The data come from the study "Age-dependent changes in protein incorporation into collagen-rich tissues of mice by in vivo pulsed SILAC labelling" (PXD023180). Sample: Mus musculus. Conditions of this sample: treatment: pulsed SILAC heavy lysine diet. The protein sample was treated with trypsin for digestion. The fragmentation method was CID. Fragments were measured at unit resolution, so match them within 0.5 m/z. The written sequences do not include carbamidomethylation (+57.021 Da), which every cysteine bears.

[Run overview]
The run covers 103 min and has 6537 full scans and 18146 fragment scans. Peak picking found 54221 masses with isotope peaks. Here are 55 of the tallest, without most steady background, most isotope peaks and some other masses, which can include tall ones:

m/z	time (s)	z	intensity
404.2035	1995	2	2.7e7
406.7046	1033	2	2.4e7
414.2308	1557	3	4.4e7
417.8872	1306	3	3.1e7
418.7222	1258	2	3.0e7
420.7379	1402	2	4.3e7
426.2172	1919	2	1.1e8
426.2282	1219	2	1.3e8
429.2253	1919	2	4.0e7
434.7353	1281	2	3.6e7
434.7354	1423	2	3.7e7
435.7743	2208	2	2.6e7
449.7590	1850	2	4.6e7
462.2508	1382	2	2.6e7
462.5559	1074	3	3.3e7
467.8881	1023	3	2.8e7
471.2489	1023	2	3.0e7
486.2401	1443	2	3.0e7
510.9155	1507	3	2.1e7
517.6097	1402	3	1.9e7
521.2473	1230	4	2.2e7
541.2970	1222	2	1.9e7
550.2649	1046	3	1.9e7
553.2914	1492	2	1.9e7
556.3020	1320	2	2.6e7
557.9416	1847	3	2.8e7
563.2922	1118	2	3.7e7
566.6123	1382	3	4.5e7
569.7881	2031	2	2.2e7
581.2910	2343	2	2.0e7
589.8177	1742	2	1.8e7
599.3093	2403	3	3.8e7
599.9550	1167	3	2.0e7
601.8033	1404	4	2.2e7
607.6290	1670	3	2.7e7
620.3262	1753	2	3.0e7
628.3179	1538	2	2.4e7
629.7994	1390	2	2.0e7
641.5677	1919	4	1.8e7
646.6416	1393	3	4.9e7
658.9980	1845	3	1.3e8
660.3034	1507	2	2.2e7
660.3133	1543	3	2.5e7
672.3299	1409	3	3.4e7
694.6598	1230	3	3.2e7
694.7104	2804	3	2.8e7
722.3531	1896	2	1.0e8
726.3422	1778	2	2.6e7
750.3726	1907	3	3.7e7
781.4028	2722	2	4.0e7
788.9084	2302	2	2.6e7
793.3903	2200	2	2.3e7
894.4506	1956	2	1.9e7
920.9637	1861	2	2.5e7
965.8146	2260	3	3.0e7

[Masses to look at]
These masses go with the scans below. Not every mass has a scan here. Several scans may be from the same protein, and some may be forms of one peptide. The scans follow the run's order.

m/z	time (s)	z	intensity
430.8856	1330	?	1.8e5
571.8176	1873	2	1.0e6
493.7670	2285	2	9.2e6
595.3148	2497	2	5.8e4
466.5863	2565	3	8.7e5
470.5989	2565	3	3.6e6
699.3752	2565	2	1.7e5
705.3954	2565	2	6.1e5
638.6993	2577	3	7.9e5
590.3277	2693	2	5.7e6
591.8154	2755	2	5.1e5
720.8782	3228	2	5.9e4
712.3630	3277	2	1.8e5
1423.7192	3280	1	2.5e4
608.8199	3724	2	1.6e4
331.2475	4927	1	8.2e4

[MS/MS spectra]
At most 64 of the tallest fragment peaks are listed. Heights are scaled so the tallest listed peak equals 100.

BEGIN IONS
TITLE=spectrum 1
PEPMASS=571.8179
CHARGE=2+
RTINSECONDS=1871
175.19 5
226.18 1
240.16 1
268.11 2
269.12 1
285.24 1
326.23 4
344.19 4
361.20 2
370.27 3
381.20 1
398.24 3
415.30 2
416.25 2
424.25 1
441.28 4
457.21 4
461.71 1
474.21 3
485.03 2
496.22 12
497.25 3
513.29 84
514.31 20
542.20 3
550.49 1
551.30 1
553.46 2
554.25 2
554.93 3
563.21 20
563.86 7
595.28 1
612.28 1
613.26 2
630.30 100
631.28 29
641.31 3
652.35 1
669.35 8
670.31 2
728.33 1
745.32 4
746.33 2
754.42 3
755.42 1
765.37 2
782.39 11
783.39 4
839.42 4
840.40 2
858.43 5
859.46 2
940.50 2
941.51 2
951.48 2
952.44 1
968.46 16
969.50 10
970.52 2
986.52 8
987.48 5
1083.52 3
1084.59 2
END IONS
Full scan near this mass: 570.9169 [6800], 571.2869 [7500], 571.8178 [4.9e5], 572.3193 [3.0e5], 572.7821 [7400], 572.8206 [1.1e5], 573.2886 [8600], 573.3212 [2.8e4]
Top candidate: RQLDGVLGER, probability 0.99
From: Keratin, type II cytoskeletal 5 (Krt5, Q922U2) (or a close relative)
Labelled peaks:
175.19 → y1
361.20 → y3
474.21 → y4
630.30 → y6
745.32 → y7
858.43 → y8
986.52 → y9
398.24 → b3
513.29 → b4
669.35 → b6
782.39 → b7
839.42 → b8
968.46 → b9
344.19 → y3-NH3
457.21 → y4-NH3
613.26 → y6-NH3
268.11 → b2-NH3
496.22 → b4-NH3
951.48 → b9-NH3
370.27 → a3
641.31 → a6
754.42 → a7
940.50 → a9
497.25 → b4-NH3 iso1
514.31 → b4 iso1
631.28 → y6 iso1
670.31 → b6 iso1
746.33 → y7 iso1
783.39 → b7 iso1
859.46 → y8 iso1
952.44 → b9-NH3 iso1
987.48 → y9 iso1

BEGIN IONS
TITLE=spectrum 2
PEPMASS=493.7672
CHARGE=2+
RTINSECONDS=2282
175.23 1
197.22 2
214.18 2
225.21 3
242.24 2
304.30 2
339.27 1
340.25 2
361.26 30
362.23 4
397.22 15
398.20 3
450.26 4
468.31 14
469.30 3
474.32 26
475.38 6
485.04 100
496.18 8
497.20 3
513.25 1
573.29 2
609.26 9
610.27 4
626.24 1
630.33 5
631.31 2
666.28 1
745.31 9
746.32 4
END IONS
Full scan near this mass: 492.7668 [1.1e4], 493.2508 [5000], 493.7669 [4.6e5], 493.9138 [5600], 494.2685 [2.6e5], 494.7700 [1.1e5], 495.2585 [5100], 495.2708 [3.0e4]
Against scan 1, the neutral mass is about 156.10 Da lighter. Recurring here: that scan's y3, y4, y6 and y7.
Top candidate: QLDGVLGER, probability 0.99
From: Keratin, type II cytoskeletal 5 (Krt5, Q922U2) (or a close relative)
Labelled peaks:
361.26 → y3
474.32 → y4
573.29 → y5
630.33 → y6
745.31 → y7
225.21 → b2-NH3
397.22 → b4-NH3
496.18 → b5-NH3
609.26 → b6-NH3
485.04 → prec-H2O²⁺
362.23 → y3 iso1
398.20 → b4-NH3 iso1
475.38 → y4 iso1
497.20 → b5-NH3 iso1
610.27 → b6-NH3 iso1
631.31 → y6 iso1
746.32 → y7 iso1

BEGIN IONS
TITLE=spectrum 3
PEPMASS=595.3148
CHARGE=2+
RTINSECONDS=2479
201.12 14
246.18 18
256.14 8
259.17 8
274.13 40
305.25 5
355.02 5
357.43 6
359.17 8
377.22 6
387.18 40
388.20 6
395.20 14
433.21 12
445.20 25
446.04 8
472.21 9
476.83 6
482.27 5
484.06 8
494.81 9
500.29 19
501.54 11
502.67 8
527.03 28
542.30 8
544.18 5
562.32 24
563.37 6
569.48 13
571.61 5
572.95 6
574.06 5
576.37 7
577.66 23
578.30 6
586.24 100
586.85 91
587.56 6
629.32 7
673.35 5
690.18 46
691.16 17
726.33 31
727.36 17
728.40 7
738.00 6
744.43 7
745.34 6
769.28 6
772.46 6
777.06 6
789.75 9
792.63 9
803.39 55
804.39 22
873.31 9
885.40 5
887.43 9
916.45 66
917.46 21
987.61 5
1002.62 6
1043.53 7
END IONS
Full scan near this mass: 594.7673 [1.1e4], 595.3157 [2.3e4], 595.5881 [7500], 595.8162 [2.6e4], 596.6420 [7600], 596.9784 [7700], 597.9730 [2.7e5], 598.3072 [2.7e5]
Top candidate: W[Oxidation]ALLQEQGTK, probability 0.75; else something else, probability 0.25
From: Keratin, type II cytoskeletal 5 (Krt5, Q922U2) (or a close relative), if the peptide is right
Labelled peaks:
305.25 → y3
433.21 → y4
562.32 → y5
690.18 → y6
803.39 → y7
916.45 → y8
987.61 → y9
274.13 → b2
387.18 → b3
500.29 → b4
885.40 → b7
1043.53 → b9
544.18 → y5-H2O
673.35 → y6-NH3
256.14 → b2-H2O
482.27 → b4-H2O
246.18 → a2
359.17 → a3
472.21 → a4
586.24 → prec-H2O²⁺
388.20 → b3 iso1
563.37 → y5 iso1
691.16 → y6 iso1
804.39 → y7 iso1
917.46 → y8 iso1

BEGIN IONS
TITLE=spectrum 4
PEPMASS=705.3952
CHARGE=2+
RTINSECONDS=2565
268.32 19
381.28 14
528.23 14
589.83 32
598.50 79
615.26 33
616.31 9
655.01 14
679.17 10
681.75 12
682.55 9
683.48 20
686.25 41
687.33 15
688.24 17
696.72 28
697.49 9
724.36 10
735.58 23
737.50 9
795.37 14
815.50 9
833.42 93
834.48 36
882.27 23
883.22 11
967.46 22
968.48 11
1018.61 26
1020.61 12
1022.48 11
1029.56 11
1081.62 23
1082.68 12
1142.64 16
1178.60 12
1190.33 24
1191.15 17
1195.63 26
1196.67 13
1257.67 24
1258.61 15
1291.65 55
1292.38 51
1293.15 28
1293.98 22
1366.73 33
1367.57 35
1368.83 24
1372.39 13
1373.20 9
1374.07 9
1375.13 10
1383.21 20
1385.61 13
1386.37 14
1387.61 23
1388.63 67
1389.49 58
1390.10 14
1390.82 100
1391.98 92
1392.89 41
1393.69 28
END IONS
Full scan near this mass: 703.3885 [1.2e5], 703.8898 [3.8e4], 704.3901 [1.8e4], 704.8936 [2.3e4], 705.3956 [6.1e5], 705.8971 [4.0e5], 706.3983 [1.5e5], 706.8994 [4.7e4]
Top candidate: TLNNK[Label:13C(6)]FASFIDK[Label:13C(6)], probability 0.99
From: Keratin, type II cytoskeletal 5 (Krt5, Q922U2) (or a close relative)
Labelled peaks:
268.32 → y2
381.28 → y3
528.23 → y4
615.26 → y5
686.25 → y6
833.42 → y7
967.46 → y8
1081.62 → y9
1195.63 → y10
598.50 → y10²⁺
655.01 → y11²⁺
724.36 → b6
795.37 → b7
882.27 → b8
1029.56 → b9
1142.64 → b10
1257.67 → b11
1178.60 → y10-NH3
616.31 → y5 iso1
687.33 → y6 iso1
834.48 → y7 iso1
883.22 → b8 iso1
968.48 → y8 iso1
1082.68 → y9 iso1
1196.67 → y10 iso1
1258.61 → b11 iso1

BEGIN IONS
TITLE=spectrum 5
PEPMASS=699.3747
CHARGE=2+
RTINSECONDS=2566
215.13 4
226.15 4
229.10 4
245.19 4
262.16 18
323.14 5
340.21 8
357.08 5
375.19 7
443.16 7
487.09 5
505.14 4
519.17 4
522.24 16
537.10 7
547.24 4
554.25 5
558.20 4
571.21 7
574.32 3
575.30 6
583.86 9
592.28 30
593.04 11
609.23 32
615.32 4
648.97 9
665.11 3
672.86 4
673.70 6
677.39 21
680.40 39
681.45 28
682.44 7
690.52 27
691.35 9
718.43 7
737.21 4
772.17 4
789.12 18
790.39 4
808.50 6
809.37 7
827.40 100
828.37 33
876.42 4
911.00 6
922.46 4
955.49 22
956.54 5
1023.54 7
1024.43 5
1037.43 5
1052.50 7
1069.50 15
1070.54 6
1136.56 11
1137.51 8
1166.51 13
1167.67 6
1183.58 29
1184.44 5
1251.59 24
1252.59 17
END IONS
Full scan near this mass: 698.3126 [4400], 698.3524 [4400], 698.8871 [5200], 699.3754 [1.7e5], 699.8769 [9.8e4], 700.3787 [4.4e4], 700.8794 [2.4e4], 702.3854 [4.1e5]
Compared with scan 4, this peptide measures about 12.04 Da lighter. Shifted by that mass, divided by the ion's charge: scan 4's y8 to 955.49, y9 to 1069.50, y10 to 1183.58, y11²⁺ to 648.97.
Top candidate: TLNNKFASFIDK, probability 0.99
From: Keratin, type II cytoskeletal 5 (Krt5, Q922U2) (or a close relative)
Labelled peaks:
262.16 → y2
375.19 → y3
522.24 → y4
609.23 → y5
680.40 → y6
827.40 → y7
955.49 → y8
1069.50 → y9
1183.58 → y10
648.97 → y11²⁺
215.13 → b2
443.16 → b4
571.21 → b5
718.43 → b6
876.42 → b8
1023.54 → b9
1136.56 → b10
1251.59 → b11
357.08 → y3-H2O
505.14 → y4-NH3
809.37 → y7-H2O
1052.50 → y9-NH3
1166.51 → y10-NH3
554.25 → b5-NH3
592.28 → y10²⁺ or y5-NH3
690.52 → prec-H2O²⁺
828.37 → y7 iso1
956.54 → y8 iso1
1024.43 → b9 iso1
1070.54 → y9 iso1
1137.51 → b10 iso1
1167.67 → y10-NH3 iso1
1184.44 → y10 iso1
1252.59 → b11 iso1

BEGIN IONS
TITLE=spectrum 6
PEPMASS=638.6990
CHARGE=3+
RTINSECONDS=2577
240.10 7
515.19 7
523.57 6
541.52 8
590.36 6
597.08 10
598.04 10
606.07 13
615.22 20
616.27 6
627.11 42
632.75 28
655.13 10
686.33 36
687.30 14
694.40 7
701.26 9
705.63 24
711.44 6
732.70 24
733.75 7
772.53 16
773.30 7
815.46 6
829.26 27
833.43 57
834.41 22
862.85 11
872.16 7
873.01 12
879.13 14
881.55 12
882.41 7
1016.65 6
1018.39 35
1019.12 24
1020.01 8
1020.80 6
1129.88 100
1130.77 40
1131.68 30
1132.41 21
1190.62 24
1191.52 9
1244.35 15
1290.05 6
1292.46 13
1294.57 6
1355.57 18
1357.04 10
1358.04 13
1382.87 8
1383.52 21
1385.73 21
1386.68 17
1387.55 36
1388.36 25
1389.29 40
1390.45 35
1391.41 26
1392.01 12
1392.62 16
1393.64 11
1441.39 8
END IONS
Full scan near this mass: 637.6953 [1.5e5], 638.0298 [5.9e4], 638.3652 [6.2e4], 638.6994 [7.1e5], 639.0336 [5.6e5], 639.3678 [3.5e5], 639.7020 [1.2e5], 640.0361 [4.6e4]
Relative to scan 4, the neutral mass is about 504.30 Da heavier. The peaks in common include scan 4's y5, y6 and y11²⁺.
Top candidate: EQIK[Label:13C(6)]TLNNK[Label:13C(6)]FASFIDK[Label:13C(6)], probability 0.99
From: Keratin, type II cytoskeletal 5 (Krt5, Q922U2) (or a close relative)
Labelled peaks:
615.22 → y5
686.33 → y6
655.13 → y11²⁺
705.63 → y12²⁺
772.53 → y13²⁺
829.26 → y14²⁺
881.55 → b15²⁺
240.10 → b2-H2O
833.43 → y7 or b7
632.75 → prec-H2O³⁺
616.27 → y5 iso1
687.30 → y6 iso1

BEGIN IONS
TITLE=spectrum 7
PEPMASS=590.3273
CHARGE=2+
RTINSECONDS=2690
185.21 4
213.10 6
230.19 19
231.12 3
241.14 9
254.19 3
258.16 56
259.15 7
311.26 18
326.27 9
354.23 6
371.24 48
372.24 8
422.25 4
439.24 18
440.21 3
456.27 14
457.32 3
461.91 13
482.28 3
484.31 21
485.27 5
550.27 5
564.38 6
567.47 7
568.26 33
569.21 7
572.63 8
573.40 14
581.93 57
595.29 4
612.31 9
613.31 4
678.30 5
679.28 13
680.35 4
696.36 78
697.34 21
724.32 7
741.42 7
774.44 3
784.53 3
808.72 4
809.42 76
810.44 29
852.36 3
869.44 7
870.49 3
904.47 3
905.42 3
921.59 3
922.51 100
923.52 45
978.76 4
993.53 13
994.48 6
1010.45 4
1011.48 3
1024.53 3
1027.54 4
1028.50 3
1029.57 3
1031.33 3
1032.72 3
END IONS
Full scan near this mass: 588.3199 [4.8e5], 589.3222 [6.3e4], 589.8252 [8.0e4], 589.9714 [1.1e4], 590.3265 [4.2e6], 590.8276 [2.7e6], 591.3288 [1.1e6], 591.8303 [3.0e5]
Top candidate: WALLQEQGTK[Label:13C(6)], probability 0.99
From: Keratin, type II cytoskeletal 5 (Krt5, Q922U2) (or a close relative)
Labelled peaks:
254.19 → y2
311.26 → y3
439.24 → y4
568.26 → y5
696.36 → y6
809.42 → y7
922.51 → y8
461.91 → y8²⁺
993.53 → y9
258.16 → b2
371.24 → b3
484.31 → b4
612.31 → b5
741.42 → b6
869.44 → b7
1027.54 → b9
422.25 → y4-NH3
550.27 → y5-H2O
678.30 → y6-H2O
679.28 → y6-NH3
904.47 → y8-H2O
595.29 → b5-NH3
724.32 → b6-NH3
852.36 → b7-NH3
1010.45 → b9-NH3
230.19 → a2
456.27 → a4
372.24 → b3 iso1
440.21 → y4 iso1
485.27 → b4 iso1
569.21 → y5 iso1
613.31 → b5 iso1
680.35 → y6-NH3 iso1
697.34 → y6 iso1
810.44 → y7 iso1
870.49 → b7 iso1
923.52 → y8 iso1
994.48 → y9 iso1
1011.48 → b9-NH3 iso1
1028.50 → b9 iso1

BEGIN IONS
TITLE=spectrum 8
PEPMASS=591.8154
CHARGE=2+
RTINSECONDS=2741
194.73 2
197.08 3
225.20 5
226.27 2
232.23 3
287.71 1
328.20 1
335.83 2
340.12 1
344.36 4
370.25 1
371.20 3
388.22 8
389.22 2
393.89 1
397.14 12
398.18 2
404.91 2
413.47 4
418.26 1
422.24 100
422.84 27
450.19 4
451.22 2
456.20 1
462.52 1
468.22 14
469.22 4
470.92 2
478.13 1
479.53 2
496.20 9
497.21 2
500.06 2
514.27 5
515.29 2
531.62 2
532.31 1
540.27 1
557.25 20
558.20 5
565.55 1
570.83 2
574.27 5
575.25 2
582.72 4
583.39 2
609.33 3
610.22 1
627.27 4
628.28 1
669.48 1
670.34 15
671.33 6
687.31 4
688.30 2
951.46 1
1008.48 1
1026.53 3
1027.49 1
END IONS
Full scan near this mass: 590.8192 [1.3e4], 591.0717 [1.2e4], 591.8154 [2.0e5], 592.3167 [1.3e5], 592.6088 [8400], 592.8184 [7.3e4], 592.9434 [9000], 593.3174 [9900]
Top candidate: [Gln->pyro-Glu]-QLDGVLGERGR, probability 0.99
From: Keratin, type II cytoskeletal 5 (Krt5, Q922U2) (or a close relative)
Labelled peaks:
232.23 → y2
388.22 → y3
574.27 → y5
687.31 → y6
344.36 → y6²⁺
422.24 → y8²⁺
225.20 → b2
397.14 → b4
496.20 → b5
609.33 → b6
371.20 → y3-NH3
557.25 → y5-NH3
670.34 → y6-NH3
197.08 → a2
468.22 → a5
582.72 → prec-H2O²⁺
389.22 → y3 iso1
398.18 → b4 iso1
497.21 → b5 iso1
558.20 → y5-NH3 iso1
575.25 → y5 iso1
610.22 → b6 iso1
671.33 → y6-NH3 iso1
688.30 → y6 iso1

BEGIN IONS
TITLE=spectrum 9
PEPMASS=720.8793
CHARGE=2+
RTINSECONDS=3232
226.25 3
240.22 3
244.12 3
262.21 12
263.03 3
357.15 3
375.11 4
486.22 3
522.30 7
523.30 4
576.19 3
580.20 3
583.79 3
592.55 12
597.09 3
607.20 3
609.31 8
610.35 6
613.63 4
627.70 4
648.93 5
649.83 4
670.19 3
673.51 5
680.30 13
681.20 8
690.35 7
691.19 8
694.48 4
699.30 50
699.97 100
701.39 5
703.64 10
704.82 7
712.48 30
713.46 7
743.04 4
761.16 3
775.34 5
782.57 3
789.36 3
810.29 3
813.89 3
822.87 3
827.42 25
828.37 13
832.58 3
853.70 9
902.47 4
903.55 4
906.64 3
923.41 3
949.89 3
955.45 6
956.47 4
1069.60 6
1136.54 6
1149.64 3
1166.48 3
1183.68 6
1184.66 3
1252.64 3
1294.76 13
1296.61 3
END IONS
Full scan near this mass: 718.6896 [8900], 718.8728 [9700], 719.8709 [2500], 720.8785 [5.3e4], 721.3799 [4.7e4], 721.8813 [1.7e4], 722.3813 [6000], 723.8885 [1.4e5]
Relative to scan 5, this peptide measures about 43.01 Da heavier. The peaks in common include scan 5's y4, y5, y6, y7, y8, y9, y10 and y11²⁺. Moved by the same mass: scan 5's b4 to 486.22, b11 to 1294.76.
Top candidate: [Carbamyl]-TLNNKFASFIDK, probability 0.90
From: Keratin, type II cytoskeletal 5 (Krt5, Q922U2) (or a close relative)
Labelled peaks:
262.21 → y2
375.11 → y3
522.30 → y4
609.31 → y5
680.30 → y6
827.42 → y7
955.45 → y8
1069.60 → y9
1183.68 → y10
592.55 → y10²⁺
1296.61 → y11
648.93 → y11²⁺
486.22 → b4
832.58 → b7
1294.76 → b11
244.12 → y2-H2O
357.15 → y3-H2O
240.22 → b2-H2O
902.47 → b8-NH3
828.37 → y7 iso1
956.47 → y8 iso1
1184.66 → y10 iso1

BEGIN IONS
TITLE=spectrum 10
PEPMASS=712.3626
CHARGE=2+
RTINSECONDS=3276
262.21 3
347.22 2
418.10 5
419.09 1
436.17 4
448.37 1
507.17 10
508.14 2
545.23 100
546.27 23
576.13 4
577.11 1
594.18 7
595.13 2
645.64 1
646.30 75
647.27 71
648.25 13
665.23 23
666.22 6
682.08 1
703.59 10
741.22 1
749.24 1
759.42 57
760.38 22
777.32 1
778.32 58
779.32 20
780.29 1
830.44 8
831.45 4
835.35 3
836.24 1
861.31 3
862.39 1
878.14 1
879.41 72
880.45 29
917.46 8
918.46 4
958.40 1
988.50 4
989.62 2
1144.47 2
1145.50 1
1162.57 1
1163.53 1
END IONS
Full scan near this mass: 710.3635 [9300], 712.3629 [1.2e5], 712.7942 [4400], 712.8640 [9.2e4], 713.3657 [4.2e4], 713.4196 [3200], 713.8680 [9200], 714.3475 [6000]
Top candidate: [Carbamyl]-SFSAASAITPSVSR, probability 0.85; else something else, probability 0.15
From: Keratin, type II cytoskeletal 5 (Krt5, Q922U2) (or a close relative)
Labelled peaks:
262.21 → y2
545.23 → y5
646.30 → y6
759.42 → y7
830.44 → y8
917.46 → y9
988.50 → y10
436.17 → b4
507.17 → b5
594.18 → b6
665.23 → b7
778.32 → b8
879.41 → b9
1162.57 → b12
347.22 → b3-H2O
418.10 → b4-H2O
576.13 → b6-H2O
861.31 → b9-H2O
958.40 → b10-H2O
1144.47 → b12-H2O
703.59 → prec-H2O²⁺
419.09 → b4-H2O iso1
508.14 → b5 iso1
546.27 → y5 iso1
577.11 → b6-H2O iso1
595.13 → b6 iso1
666.22 → b7 iso1
760.38 → y7 iso1
779.32 → b8 iso1
831.45 → y8 iso1
862.39 → b9-H2O iso1
880.45 → b9 iso1
918.46 → y9 iso1
989.62 → y10 iso1
1145.50 → b12-H2O iso1
1163.53 → b12 iso1

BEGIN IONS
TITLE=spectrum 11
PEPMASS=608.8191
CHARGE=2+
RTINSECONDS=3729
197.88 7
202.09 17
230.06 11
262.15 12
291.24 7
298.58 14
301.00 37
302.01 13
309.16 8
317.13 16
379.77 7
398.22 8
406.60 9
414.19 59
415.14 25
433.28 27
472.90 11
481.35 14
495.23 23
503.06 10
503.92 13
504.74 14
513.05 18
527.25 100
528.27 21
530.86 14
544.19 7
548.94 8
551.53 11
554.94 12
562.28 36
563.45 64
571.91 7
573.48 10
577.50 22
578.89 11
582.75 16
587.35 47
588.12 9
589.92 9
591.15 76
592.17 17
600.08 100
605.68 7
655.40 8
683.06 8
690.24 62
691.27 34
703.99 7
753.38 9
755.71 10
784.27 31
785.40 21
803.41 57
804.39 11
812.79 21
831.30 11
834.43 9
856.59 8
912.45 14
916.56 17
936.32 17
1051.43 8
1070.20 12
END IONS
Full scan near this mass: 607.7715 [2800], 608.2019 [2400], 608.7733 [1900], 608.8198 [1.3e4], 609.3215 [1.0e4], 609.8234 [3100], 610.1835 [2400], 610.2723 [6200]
Top candidate: [Carbamyl]-WALLQEQGTK, probability 0.90
From: Keratin, type II cytoskeletal 5 (Krt5, Q922U2) (or a close relative)
Labelled peaks:
433.28 → y4
562.28 → y5
690.24 → y6
803.41 → y7
916.56 → y8
230.06 → b1
301.00 → b2
414.19 → b3
527.25 → b4
655.40 → b5
784.27 → b6
912.45 → b7
544.19 → y5-H2O
202.09 → a1
600.08 → prec-H2O²⁺
528.27 → b4 iso1
691.27 → y6 iso1
785.40 → b6 iso1
804.39 → y7 iso1

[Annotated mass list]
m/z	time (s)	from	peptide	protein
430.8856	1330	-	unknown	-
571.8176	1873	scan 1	RQLDGVLGER	Krt5 (or a close relative)
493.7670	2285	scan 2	QLDGVLGER	Krt5 (or a close relative)
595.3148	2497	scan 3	W[Oxidation]ALLQEQGTK (uncertain)	Krt5 (or a close relative), if the peptide is right
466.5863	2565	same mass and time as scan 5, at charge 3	TLNNKFASFIDK	Krt5 (or a close relative)
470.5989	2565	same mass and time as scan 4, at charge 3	TLNNK[Label:13C(6)]FASFIDK[Label:13C(6)]	Krt5 (or a close relative)
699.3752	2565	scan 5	TLNNKFASFIDK	Krt5 (or a close relative)
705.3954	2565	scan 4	TLNNK[Label:13C(6)]FASFIDK[Label:13C(6)]	Krt5 (or a close relative)
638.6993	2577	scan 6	EQIK[Label:13C(6)]TLNNK[Label:13C(6)]FASFIDK[Label:13C(6)]	Krt5 (or a close relative)
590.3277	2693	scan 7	WALLQEQGTK[Label:13C(6)]	Krt5 (or a close relative)
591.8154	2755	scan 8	[Gln->pyro-Glu]-QLDGVLGERGR	Krt5 (or a close relative)
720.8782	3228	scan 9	[Carbamyl]-TLNNKFASFIDK	Krt5 (or a close relative)
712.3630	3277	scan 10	[Carbamyl]-SFSAASAITPSVSR	Krt5 (or a close relative)
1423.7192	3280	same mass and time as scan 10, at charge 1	[Carbamyl]-SFSAASAITPSVSR	Krt5 (or a close relative)
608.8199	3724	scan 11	[Carbamyl]-WALLQEQGTK	Krt5 (or a close relative)
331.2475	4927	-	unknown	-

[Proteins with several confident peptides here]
- Scans 1, 2, 4, 5, 6, 7, 8, 9, 10 and 11: 7 peptides of Keratin, type II cytoskeletal 5 (Krt5, Q922U2). These scans cover residues 16-29, 164-179, 194-203 and 222-233 of its 580 residues. 3 of the peptides could also come from a close relative. Scan 3 may belong here too.